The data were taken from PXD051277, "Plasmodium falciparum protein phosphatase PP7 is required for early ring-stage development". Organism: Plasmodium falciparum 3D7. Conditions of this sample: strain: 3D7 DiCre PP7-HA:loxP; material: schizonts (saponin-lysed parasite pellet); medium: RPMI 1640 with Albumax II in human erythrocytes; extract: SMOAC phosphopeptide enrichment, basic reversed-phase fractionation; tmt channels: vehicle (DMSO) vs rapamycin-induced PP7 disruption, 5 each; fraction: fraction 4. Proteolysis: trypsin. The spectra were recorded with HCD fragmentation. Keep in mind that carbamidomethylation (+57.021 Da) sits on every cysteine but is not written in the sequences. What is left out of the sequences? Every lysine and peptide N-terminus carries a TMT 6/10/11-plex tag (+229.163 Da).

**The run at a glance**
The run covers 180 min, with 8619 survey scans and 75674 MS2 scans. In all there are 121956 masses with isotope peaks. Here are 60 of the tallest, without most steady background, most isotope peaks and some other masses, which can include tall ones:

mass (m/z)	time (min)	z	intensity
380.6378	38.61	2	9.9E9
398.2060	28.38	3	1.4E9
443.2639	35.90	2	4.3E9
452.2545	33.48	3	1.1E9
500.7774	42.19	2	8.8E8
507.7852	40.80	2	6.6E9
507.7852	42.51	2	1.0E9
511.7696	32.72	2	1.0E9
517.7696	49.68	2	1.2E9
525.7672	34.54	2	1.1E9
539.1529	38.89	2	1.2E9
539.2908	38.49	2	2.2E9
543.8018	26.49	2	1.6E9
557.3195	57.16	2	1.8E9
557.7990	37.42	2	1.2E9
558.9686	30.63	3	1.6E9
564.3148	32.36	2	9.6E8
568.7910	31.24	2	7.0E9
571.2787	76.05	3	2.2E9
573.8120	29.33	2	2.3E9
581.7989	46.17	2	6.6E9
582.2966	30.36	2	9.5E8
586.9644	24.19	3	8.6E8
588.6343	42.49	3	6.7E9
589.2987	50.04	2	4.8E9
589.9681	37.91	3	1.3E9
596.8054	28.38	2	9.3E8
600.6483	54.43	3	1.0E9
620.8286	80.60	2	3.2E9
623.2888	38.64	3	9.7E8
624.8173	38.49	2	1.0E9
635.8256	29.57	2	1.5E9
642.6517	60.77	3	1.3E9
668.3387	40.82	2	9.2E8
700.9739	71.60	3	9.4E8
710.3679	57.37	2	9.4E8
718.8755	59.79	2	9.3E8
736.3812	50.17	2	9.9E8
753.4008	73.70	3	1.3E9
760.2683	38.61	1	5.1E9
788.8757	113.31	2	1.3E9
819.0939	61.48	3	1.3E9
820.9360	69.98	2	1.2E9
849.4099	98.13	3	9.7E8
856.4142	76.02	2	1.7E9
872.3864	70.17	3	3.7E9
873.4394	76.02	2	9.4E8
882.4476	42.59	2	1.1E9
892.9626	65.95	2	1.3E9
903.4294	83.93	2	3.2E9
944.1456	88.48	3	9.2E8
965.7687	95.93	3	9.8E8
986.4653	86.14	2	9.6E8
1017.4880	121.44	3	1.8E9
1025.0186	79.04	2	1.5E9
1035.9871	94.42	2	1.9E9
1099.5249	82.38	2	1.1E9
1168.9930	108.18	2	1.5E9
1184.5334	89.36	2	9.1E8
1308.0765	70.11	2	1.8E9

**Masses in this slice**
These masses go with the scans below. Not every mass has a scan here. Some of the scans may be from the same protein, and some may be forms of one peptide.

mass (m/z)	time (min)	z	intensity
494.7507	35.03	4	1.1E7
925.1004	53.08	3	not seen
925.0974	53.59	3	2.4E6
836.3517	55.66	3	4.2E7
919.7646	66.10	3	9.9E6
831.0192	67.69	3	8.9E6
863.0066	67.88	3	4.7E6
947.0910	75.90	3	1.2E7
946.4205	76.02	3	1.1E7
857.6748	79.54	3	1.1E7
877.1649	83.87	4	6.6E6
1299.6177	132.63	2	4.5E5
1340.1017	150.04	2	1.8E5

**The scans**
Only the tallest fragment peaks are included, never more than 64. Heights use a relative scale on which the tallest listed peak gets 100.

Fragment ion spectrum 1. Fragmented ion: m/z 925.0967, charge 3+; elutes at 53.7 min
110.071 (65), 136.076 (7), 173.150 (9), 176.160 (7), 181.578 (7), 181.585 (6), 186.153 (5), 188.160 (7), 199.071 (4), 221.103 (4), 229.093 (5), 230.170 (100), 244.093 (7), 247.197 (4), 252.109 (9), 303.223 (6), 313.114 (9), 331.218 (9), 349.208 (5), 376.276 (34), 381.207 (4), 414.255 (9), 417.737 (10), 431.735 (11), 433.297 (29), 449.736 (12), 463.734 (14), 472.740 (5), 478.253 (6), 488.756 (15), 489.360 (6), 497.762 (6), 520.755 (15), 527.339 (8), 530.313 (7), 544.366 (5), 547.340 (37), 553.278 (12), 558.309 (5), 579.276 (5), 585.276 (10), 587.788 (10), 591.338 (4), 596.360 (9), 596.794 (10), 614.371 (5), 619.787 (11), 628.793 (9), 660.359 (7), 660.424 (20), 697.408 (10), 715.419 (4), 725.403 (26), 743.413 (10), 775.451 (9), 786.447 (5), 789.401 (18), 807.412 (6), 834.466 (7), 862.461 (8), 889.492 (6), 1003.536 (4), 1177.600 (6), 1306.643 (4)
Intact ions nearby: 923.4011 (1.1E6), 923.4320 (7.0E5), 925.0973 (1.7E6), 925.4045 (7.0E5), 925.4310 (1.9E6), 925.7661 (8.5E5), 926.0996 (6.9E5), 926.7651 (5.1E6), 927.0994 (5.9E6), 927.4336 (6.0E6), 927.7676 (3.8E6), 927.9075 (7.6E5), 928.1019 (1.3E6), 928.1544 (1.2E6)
Peak labels: 376.276 y1 | 433.297 y2 | 547.340 y3 | 660.424 y4 | 775.451 y5 | 889.492 y6 | 1003.536 y7 | 1177.600 y9 | 1306.643 y10 | 331.218 b1 | 478.253 b2 | 591.338 b3 | 530.313 y3-NH3 | 414.255 b2-CH4SO | 527.339 b3-CH4SO | 660.359 b4-H3PO4 | 789.401 b5-H3PO4 | 463.734 b6-H3PO4(2+) | 520.755 b7-H3PO4(2+) | 585.276 b8-H3PO4(2+) | 628.793 b9-H3PO4(2+) | 303.223 a1 | 229.093 NN internal | 244.093 NE internal | 252.109 HN internal | 110.071 immonium H | 230.170 whole tag
Ranking: {"TM[Oxidation]LS[Phospho]EHNESIESSNNDINGK": "98%"}
From: choline-phosphate cytidylyltransferase (PF3D7_1316600, Q8IEE9)

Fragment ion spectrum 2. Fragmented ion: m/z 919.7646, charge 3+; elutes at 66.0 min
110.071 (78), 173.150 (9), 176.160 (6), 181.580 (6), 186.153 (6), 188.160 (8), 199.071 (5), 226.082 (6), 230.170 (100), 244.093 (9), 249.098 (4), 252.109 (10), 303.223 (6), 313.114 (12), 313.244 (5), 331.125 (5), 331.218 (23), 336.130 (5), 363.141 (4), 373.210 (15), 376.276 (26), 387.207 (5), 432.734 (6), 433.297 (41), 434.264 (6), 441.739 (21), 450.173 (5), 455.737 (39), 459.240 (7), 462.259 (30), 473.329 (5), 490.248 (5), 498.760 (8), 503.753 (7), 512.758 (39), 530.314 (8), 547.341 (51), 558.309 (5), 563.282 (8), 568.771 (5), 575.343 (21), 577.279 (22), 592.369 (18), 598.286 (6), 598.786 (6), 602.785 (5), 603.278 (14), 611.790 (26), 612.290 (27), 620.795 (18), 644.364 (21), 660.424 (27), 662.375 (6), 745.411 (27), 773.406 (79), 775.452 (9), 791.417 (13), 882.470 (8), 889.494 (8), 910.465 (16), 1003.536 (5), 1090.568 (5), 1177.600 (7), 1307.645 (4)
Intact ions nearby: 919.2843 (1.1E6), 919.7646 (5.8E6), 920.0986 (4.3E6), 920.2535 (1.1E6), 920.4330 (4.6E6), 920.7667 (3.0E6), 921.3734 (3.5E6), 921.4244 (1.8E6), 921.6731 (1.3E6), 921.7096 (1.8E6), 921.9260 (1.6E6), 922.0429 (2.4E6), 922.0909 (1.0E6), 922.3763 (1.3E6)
Compared with scan 1, this peptide measures about 16.00 Da lighter. The peaks in common include that scan's y1, y2, y3, y4, y5, y6, y7 and y9. Shifted by that mass: that scan's b2 to 462.259, b3 to 575.343.
Peak labels: 376.276 y1 | 433.297 y2 | 547.341 y3 | 660.424 y4 | 775.452 y5 | 889.494 y6 | 1003.536 y7 | 1090.568 y8 | 1177.600 y9 | 331.218 b1 | 462.259 b2 | 575.343 b3 | 530.314 y3-NH3 | 644.364 b4-H3PO4 | 773.406 b5-H3PO4 | 910.465 b6-H3PO4 | 455.737 b6-H3PO4(2+) | 512.758 b7-H3PO4(2+) | 577.279 b8-H3PO4(2+) | 620.795 b9-H3PO4(2+) | 303.223 a1 | 434.264 a2 | 226.082 NE-H2O internal | 244.093 NE internal | 252.109 HN internal | 313.114 NES-H2O internal | 331.125 NES internal | 110.071 immonium H | 230.170 whole tag
Ranking: {"TMLS[Phospho]EHNESIESSNNDINGK": "98%"}
From: choline-phosphate cytidylyltransferase (PF3D7_1316600, Q8IEE9)

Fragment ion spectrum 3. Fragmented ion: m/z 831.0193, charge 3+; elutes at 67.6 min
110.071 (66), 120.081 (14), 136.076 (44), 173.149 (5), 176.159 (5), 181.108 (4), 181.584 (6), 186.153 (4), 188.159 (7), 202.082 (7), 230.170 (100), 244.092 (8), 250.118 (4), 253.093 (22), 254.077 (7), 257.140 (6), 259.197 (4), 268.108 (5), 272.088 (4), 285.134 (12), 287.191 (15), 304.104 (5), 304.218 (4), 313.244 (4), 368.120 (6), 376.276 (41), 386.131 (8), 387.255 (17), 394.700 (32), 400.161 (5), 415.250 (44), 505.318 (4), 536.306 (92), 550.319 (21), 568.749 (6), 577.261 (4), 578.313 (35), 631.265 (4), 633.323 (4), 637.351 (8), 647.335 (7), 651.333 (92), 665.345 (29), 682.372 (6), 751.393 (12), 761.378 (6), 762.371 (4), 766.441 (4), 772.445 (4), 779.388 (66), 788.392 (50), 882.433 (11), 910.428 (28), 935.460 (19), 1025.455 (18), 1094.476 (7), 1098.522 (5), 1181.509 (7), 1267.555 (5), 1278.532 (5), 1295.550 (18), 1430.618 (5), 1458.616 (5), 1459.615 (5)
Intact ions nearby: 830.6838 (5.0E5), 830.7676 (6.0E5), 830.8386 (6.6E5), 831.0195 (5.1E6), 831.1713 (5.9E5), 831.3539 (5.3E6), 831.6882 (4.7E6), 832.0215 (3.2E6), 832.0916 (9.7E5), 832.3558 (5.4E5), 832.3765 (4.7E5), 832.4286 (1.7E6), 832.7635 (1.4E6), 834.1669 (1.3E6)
Peak labels: 376.276 y1 | 536.306 y2 | 651.333 y3 | 788.392 y4 | 394.700 y4(2+) | 935.460 y5 | 1098.522 y6 | 287.191 b1 | 415.250 b2 | 578.313 b3 | 665.345 b4 | 779.388 b5 | 910.428 b6 | 1025.455 b7 | 633.323 y3-H2O | 647.335 b4-H2O | 761.378 b5-H2O | 1094.476 b8-H3PO4 | 1181.509 b9-H3PO4 | 1295.550 b10-H3PO4 | 1458.616 b11-H3PO4 | 259.197 a1 | 387.255 a2 | 550.319 a3 | 637.351 a4 | 751.393 a5 | 882.433 a6 | 202.082 SN internal | 253.093 HD internal | 257.140 FH-CO internal | 285.134 FH internal | 400.161 FHD internal | 110.071 immonium H | 120.081 immonium F | 136.076 immonium Y | 230.170 whole tag | 1459.615 b11-H3PO4 M+1
Ranking: {"GQYSNMDS[Phospho]SNYFHDCK": "65%", "GQYSNMDSS[Phospho]NYFHDCK": "30%"}
From: choline-phosphate cytidylyltransferase (PF3D7_1316600, Q8IEE9)

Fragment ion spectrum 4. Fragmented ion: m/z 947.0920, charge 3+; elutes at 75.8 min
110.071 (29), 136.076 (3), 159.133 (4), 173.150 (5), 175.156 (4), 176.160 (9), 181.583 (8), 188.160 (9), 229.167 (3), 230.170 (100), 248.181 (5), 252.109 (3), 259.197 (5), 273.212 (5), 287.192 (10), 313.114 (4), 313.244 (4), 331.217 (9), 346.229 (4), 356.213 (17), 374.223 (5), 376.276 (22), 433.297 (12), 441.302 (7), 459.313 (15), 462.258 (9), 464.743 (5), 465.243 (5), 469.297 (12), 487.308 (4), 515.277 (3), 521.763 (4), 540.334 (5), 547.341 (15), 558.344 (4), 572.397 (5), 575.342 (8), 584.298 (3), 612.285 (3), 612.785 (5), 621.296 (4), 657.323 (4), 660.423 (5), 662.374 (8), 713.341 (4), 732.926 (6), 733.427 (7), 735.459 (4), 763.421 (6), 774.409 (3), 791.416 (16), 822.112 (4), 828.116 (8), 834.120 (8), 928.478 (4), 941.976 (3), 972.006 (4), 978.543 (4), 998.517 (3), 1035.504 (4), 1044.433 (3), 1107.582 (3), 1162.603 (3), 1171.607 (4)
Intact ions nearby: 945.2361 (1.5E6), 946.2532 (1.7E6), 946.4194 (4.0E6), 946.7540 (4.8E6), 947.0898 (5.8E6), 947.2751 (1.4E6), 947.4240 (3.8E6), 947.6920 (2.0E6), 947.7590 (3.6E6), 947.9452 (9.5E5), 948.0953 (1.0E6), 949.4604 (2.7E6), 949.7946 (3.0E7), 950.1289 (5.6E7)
Peak labels: 376.276 y1 | 433.297 y2 | 547.341 y3 | 660.423 y4 | 331.217 b1 | 462.258 b2 | 575.342 b3 | 662.374 b4 | 791.416 b5 | 928.478 b6 | 464.743 b6(2+) | 521.763 b7(2+) | 763.421 a5 | 110.071 immonium H | 230.170 whole tag | 465.243 b6(2+) M+1
Ranking: {"TMLSEHNESIES[Phospho]S[Phospho]NNDINGK selected as M+2": "40%", "TMLSEHNES[Phospho]IES[Phospho]SNNDINGK selected as M+2": "25%", "TMLSEHNES[Phospho]IESS[Phospho]NNDINGK selected as M+2": "25%"}
From: choline-phosphate cytidylyltransferase (PF3D7_1316600, Q8IEE9)

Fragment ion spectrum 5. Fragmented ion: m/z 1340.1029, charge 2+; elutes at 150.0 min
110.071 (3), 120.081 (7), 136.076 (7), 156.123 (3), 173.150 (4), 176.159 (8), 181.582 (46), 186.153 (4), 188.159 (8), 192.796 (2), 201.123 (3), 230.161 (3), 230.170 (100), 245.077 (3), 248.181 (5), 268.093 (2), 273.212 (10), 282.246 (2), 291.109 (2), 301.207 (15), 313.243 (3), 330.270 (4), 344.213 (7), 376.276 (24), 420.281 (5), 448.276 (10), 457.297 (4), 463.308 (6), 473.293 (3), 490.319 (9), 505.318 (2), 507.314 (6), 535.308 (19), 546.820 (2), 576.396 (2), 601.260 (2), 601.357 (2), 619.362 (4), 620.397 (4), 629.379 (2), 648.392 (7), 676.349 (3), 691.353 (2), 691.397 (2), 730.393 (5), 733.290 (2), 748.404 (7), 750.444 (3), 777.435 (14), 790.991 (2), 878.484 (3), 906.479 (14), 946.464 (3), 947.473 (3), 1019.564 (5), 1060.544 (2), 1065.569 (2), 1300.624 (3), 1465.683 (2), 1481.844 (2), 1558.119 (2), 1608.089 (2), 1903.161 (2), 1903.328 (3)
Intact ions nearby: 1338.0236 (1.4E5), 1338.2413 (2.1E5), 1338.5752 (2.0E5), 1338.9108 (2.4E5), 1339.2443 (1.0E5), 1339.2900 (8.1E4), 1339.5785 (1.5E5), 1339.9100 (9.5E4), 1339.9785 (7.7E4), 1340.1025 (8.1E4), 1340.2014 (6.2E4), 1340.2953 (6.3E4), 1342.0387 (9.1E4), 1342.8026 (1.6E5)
Peak labels: 376.276 y1 | 490.319 y2 | 619.362 y3 | 748.404 y4 | 301.207 b1 | 448.276 b2 | 535.308 b3 | 648.392 b4 | 777.435 b5 | 906.479 b6 | 1019.564 b7 | 473.293 y2-NH3 | 730.393 y4-H2O | 946.464 y6-H3PO4 | 273.212 a1 | 420.281 a2 | 507.314 a3 | 620.397 a4 | 878.484 a6 | 120.081 immonium F | 136.076 immonium Y | 230.170 whole tag | 947.473 y6-H3PO4 M+1
Ranking: {"AFSIEEIYGS[Phospho]DIT[Phospho]DEENK selected as M+1": "45%", "AFSIEEIY[Phospho]GSDIT[Phospho]DEENK selected as M+1": "35%", "AFSIEEIY[Phospho]GS[Phospho]DITDEENK selected as M+1": "20%"}
From: Uncharacterized protein (PF3D7_1129800, Q8II65)

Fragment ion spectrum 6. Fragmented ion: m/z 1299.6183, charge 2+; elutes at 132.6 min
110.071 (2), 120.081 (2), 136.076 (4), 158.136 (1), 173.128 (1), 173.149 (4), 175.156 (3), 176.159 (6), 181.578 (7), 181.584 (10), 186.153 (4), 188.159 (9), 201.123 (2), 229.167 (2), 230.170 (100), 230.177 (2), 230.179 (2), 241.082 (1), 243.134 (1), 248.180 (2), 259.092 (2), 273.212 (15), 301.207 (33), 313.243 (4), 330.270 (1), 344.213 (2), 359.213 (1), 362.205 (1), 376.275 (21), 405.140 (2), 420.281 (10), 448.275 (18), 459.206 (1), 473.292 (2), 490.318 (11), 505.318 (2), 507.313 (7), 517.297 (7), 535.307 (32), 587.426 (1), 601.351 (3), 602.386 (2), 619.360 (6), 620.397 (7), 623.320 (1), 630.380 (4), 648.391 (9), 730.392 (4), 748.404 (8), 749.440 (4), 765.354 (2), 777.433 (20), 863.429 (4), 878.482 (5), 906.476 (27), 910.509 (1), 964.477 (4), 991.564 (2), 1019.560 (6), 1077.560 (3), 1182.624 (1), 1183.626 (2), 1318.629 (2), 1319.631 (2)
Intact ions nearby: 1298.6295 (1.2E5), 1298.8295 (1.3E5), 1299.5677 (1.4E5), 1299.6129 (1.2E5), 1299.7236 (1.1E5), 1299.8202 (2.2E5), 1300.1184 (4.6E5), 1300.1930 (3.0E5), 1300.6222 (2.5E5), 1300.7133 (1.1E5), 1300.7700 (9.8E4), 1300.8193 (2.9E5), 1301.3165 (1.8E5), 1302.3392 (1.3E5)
Peak labels: 376.275 y1 | 490.318 y2 | 619.360 y3 | 748.404 y4 | 863.429 y5 | 964.477 y6 | 1077.560 y7 | 301.207 b1 | 448.275 b2 | 535.307 b3 | 648.391 b4 | 777.433 b5 | 906.476 b6 | 1019.560 b7 | 1182.624 b8 | 473.292 y2-NH3 | 601.351 y3-H2O | 730.392 y4-H2O | 1318.629 y10-H3PO4 | 517.297 b3-H2O | 630.380 b4-H2O | 273.212 a1 | 420.281 a2 | 507.313 a3 | 620.397 a4 | 749.440 a5 | 878.482 a6 | 991.564 a7 | 173.128 SI-CO internal | 201.123 SI internal | 241.082 EE-H2O internal | 243.134 IE internal | 259.092 EE internal | 459.206 SIEE internal | 120.081 immonium F | 136.076 immonium Y | 230.170 whole tag | 1183.626 b8 M+1 | 1319.631 y10-H3PO4 M+1
Ranking: {"AFSIEEIYGS[Phospho]DITDEENK": "95%"}
From: Uncharacterized protein (PF3D7_1129800, Q8II65)

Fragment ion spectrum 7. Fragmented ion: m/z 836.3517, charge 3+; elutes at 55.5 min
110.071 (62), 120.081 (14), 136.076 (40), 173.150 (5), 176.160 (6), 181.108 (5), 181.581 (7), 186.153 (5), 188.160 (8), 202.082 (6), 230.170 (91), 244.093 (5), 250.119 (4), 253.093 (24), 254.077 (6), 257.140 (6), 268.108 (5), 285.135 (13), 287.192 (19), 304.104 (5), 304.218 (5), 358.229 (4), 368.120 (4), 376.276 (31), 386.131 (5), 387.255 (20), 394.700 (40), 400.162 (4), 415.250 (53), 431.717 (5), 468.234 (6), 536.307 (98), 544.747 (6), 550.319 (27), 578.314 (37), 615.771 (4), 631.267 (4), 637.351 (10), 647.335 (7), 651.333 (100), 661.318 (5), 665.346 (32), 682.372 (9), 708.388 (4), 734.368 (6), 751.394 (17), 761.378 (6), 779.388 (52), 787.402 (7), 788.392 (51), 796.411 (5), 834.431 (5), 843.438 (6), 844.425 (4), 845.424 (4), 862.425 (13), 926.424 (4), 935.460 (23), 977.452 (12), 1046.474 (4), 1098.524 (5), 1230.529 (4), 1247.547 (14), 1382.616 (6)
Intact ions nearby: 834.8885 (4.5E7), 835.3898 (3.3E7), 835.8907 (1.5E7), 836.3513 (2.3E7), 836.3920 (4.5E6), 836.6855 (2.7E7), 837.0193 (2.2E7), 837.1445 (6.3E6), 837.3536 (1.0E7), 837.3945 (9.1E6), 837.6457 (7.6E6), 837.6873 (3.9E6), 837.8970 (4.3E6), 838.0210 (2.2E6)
Peak labels: 376.276 y1 | 536.307 y2 | 651.333 y3 | 788.392 y4 | 394.700 y4(2+) | 935.460 y5 | 468.234 y5(2+) | 1098.524 y6 | 287.192 b1 | 415.250 b2 | 578.314 b3 | 665.346 b4 | 779.388 b5 | 926.424 b6 | 647.335 b4-H2O | 761.378 b5-H2O | 862.425 b6-CH4SO | 977.452 b7-CH4SO | 387.255 a2 | 550.319 a3 | 637.351 a4 | 751.394 a5 | 202.082 SN internal | 253.093 HD internal | 257.140 FH-CO internal | 285.135 FH internal | 400.162 FHD internal | 110.071 immonium H | 120.081 immonium F | 136.076 immonium Y | 230.170 whole tag
Ranking: {"GQYSNM[Oxidation]DS[Phospho]SNYFHDCK": "70%", "GQYSNM[Oxidation]DSS[Phospho]NYFHDCK": "30%"}
From: choline-phosphate cytidylyltransferase (PF3D7_1316600, Q8IEE9)

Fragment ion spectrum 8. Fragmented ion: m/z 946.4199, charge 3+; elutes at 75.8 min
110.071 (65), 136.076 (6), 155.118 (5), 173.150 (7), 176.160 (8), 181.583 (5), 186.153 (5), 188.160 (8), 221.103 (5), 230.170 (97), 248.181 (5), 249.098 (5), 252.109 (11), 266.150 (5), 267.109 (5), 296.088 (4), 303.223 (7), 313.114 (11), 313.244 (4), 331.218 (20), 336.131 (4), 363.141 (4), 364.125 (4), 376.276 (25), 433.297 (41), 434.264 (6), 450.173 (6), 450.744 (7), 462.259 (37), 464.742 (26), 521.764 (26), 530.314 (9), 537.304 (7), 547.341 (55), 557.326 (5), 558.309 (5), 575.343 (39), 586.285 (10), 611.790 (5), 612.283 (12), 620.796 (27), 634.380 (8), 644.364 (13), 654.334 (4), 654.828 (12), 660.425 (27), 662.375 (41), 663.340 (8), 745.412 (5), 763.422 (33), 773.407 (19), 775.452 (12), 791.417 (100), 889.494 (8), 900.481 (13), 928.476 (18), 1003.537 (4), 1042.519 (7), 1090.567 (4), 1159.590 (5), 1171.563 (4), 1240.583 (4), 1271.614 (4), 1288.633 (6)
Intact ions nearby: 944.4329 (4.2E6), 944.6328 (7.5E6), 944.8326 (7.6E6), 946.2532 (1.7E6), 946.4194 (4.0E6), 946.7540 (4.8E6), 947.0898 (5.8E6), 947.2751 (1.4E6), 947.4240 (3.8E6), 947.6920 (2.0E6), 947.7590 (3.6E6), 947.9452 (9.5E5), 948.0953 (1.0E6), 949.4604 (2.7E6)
Against scan 2, the neutral mass is about 79.97 Da heavier. The peaks in common include that scan's y1, y2, y3, y4, y5, y6, y7 and y8.
Peak labels: 376.276 y1 | 433.297 y2 | 547.341 y3 | 660.425 y4 | 775.452 y5 | 889.494 y6 | 1003.537 y7 | 1090.567 y8 | 331.218 b1 | 462.259 b2 | 575.343 b3 | 662.375 b4 | 791.417 b5 | 928.476 b6 | 464.742 b6(2+) | 1042.519 b7 | 521.764 b7(2+) | 1171.563 b8 | 586.285 b8(2+) | 530.314 y3-NH3 | 1159.590 y9-H3PO4 | 1288.633 y10-H3PO4 | 644.364 b4-H2O | 773.407 b5-H2O | 1240.583 b9-H3PO4 | 620.796 b9-H3PO4(2+) | 303.223 a1 | 434.264 a2 | 634.380 a4 | 763.422 a5 | 900.481 a6 | 249.098 EH-H2O internal | 252.109 HN internal | 267.109 EH internal | 110.071 immonium H | 230.170 whole tag
Ranking: {"TMLSEHNES[Phospho]IES[Phospho]SNNDINGK": "90%", "TMLSEHNES[Phospho]IESS[Phospho]NNDINGK": "10%"}
From: choline-phosphate cytidylyltransferase (PF3D7_1316600, Q8IEE9)

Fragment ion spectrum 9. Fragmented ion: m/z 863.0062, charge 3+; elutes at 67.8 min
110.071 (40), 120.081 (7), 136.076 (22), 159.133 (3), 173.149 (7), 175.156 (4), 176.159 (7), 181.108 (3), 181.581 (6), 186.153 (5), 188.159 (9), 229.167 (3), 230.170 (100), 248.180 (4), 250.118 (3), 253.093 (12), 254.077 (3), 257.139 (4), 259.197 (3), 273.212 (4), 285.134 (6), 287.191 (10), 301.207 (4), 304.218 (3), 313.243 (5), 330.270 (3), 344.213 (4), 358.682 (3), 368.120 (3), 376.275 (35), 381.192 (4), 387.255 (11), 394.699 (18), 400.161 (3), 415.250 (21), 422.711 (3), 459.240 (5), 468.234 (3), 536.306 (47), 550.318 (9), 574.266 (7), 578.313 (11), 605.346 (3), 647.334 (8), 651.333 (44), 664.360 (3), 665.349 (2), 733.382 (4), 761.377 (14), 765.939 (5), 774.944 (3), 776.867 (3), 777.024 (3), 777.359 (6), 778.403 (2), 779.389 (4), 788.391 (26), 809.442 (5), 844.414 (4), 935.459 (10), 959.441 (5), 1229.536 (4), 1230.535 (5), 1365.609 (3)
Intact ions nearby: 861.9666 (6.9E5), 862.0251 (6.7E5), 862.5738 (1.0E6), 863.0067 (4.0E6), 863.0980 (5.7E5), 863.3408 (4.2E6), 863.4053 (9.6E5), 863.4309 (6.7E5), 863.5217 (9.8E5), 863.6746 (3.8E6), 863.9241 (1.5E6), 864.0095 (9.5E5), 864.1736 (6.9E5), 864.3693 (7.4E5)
Peak labels: 376.275 y1 | 536.306 y2 | 651.333 y3 | 788.391 y4 | 394.699 y4(2+) | 935.459 y5 | 468.234 y5(2+) | 287.191 b1 | 415.250 b2 | 578.313 b3 | 665.349 b4 | 779.389 b5 | 647.334 b4-H2O | 761.377 b5-H2O | 259.197 a1 | 387.255 a2 | 550.318 a3 | 253.093 HD internal | 257.139 FH-CO internal | 285.134 FH internal | 400.161 FHD internal | 110.071 immonium H | 120.081 immonium F | 136.076 immonium Y | 230.170 whole tag
Ranking: {"GQYSNM[Oxidation]DS[Phospho]S[Phospho]NYFHDCK": "55%", "GQYSNM[Oxidation]DS[Phospho]SNY[Phospho]FHDCK": "20%", "GQYSNM[Oxidation]DSS[Phospho]NY[Phospho]FHDCK": "10%", "GQYS[Phospho]NM[Oxidation]DS[Phospho]SNYFHDCK": "5%"}
From: choline-phosphate cytidylyltransferase (PF3D7_1316600, Q8IEE9)

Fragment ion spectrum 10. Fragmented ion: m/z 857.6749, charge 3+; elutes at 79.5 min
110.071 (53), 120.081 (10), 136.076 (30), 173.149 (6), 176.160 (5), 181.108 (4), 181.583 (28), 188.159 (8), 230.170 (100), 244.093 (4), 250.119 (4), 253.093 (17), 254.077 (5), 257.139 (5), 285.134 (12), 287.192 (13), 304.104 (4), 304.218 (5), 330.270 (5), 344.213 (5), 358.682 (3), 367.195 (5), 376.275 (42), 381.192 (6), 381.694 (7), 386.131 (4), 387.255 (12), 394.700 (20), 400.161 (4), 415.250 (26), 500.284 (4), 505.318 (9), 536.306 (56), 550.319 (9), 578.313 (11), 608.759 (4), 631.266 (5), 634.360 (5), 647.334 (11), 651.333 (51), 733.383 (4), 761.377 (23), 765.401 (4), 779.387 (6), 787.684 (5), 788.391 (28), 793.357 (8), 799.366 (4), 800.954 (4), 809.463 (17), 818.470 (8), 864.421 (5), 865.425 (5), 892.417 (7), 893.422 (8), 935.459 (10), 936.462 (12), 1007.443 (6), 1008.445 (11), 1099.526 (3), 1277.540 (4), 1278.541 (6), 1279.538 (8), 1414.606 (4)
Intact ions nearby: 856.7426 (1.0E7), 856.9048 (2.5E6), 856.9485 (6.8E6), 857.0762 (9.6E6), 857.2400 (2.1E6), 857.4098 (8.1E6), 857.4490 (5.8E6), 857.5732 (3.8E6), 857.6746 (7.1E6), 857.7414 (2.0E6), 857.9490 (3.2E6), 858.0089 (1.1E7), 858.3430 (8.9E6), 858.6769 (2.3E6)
Peak labels: 376.275 y1 | 536.306 y2 | 651.333 y3 | 788.391 y4 | 394.700 y4(2+) | 935.459 y5 | 287.192 b1 | 415.250 b2 | 578.313 b3 | 647.334 b4-H3PO4 | 761.377 b5-H3PO4 | 892.417 b6-H3PO4 | 1007.443 b7-H3PO4 | 387.255 a2 | 550.319 a3 | 253.093 HD internal | 257.139 FH-CO internal | 285.134 FH internal | 400.161 FHD internal | 110.071 immonium H | 120.081 immonium F | 136.076 immonium Y | 230.170 whole tag | 893.422 b6-H3PO4 M+1
Ranking: {"GQYS[Phospho]NMDS[Phospho]SNYFHDCK": "45%", "GQYS[Phospho]NMDSS[Phospho]NYFHDCK": "25%", "GQYS[Phospho]NMDSSNY[Phospho]FHDCK": "25%"}
From: choline-phosphate cytidylyltransferase (PF3D7_1316600, Q8IEE9)

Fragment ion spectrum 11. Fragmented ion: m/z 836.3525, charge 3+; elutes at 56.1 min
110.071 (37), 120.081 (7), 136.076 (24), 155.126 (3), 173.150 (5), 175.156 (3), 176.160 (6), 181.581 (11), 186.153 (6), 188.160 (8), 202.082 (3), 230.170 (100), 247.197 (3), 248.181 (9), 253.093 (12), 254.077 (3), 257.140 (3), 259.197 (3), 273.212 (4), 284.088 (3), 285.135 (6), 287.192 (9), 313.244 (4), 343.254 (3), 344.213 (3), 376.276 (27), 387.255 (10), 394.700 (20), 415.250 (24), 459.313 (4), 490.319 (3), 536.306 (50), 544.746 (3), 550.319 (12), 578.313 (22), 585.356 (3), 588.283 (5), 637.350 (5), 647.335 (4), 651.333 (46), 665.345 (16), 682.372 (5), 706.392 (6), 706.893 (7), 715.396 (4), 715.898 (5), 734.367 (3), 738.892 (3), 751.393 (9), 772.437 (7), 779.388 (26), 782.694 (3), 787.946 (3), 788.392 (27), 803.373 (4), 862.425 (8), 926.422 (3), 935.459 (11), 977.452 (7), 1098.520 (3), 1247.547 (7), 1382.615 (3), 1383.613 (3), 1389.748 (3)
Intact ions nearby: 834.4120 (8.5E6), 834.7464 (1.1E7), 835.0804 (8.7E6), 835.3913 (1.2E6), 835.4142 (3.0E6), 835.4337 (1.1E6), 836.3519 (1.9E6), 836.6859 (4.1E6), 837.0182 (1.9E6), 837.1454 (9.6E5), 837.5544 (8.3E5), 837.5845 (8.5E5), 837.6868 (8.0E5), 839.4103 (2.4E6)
Peak labels: 376.276 y1 | 536.306 y2 | 651.333 y3 | 788.392 y4 | 394.700 y4(2+) | 935.459 y5 | 1098.520 y6 | 287.192 b1 | 415.250 b2 | 578.313 b3 | 665.345 b4 | 779.388 b5 | 926.422 b6 | 647.335 b4-H2O | 862.425 b6-CH4SO | 977.452 b7-CH4SO | 259.197 a1 | 387.255 a2 | 550.319 a3 | 637.350 a4 | 751.393 a5 | 202.082 SN internal | 253.093 HD internal | 257.140 FH-CO internal | 285.135 FH internal | 110.071 immonium H | 120.081 immonium F | 136.076 immonium Y | 230.170 whole tag
Ranking: {"GQYSNM[Oxidation]DS[Phospho]SNYFHDCK": "65%", "GQYSNM[Oxidation]DSS[Phospho]NYFHDCK": "30%"}
From: choline-phosphate cytidylyltransferase (PF3D7_1316600, Q8IEE9)

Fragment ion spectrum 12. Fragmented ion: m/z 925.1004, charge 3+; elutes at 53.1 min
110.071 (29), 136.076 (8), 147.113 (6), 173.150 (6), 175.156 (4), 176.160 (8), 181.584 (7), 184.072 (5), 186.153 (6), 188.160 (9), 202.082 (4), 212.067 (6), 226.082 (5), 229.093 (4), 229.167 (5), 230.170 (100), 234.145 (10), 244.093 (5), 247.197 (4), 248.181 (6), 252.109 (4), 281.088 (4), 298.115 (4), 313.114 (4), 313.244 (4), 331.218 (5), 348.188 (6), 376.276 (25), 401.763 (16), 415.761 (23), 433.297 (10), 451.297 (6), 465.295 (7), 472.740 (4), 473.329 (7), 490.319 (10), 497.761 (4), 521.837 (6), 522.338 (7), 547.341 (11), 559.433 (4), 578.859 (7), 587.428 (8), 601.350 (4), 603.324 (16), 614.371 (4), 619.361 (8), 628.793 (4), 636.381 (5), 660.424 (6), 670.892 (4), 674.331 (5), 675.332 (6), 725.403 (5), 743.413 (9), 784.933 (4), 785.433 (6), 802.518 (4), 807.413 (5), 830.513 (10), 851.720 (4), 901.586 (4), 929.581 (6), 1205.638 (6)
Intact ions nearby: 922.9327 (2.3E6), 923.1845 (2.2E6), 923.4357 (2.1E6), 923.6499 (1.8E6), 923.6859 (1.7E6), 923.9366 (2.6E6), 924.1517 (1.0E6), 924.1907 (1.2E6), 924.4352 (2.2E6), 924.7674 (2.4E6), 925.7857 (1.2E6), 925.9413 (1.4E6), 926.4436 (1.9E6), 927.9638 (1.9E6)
Same precursor as scan 1. A modification may sit on another residue here, which would move the fragments between the two sites. Recurring here: that scan's b1, y1, y2, y3 and y4.
Peak labels: 376.276 y1 | 433.297 y2 | 547.341 y3 | 660.424 y4 | 331.218 b1 | 807.413 b5 | 472.740 b6(2+) | 614.371 b4-CH4SO | 743.413 b5-CH4SO | 628.793 b9-H3PO4(2+) | 110.071 immonium H | 230.170 whole tag
Ranking: {"TM[Oxidation]LSEHNES[Phospho]IESSNNDINGK": "65%", "TM[Oxidation]LSEHNESIES[Phospho]SNNDINGK": "15%", "TM[Oxidation]LSEHNESIESS[Phospho]NNDINGK": "15%"}
From: choline-phosphate cytidylyltransferase (PF3D7_1316600, Q8IEE9)

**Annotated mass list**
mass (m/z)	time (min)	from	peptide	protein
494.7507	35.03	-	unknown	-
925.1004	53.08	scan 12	TM[Oxidation]LSEHNES[Phospho]IESSNNDINGK (site uncertain)	choline-phosphate cytidylyltransferase (Q8IEE9)
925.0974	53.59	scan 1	TM[Oxidation]LS[Phospho]EHNESIESSNNDINGK	choline-phosphate cytidylyltransferase (Q8IEE9)
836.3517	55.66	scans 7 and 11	GQYSNM[Oxidation]DS[Phospho]SNYFHDCK (site uncertain)	choline-phosphate cytidylyltransferase (Q8IEE9)
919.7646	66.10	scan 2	TMLS[Phospho]EHNESIESSNNDINGK	choline-phosphate cytidylyltransferase (Q8IEE9)
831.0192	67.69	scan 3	GQYSNMDS[Phospho]SNYFHDCK (site uncertain)	choline-phosphate cytidylyltransferase (Q8IEE9)
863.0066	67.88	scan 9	GQYSNM[Oxidation]DS[Phospho]S[Phospho]NYFHDCK (site uncertain)	choline-phosphate cytidylyltransferase (Q8IEE9)
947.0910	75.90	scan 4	TMLSEHNESIES[Phospho]S[Phospho]NNDINGK selected as M+2 (site uncertain)	choline-phosphate cytidylyltransferase (Q8IEE9)
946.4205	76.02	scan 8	TMLSEHNES[Phospho]IES[Phospho]SNNDINGK (site uncertain)	choline-phosphate cytidylyltransferase (Q8IEE9)
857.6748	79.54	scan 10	GQYS[Phospho]NMDS[Phospho]SNYFHDCK (site uncertain)	choline-phosphate cytidylyltransferase (Q8IEE9)
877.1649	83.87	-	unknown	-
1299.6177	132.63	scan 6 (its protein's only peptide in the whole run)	AFSIEEIYGS[Phospho]DITDEENK	Uncharacterized protein (Q8II65) (rests on one peptide)
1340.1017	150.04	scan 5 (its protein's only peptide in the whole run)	AFSIEEIYGS[Phospho]DIT[Phospho]DEENK selected as M+1 (site uncertain)	Uncharacterized protein (Q8II65) (rests on one peptide)

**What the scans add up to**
- Scans 1, 2, 3, 4, 7, 8, 9, 10, 11 and 12: 2 peptides of choline-phosphate cytidylyltransferase (PF3D7_1316600, Q8IEE9). These scans cover residues 523-558 of its 896 residues.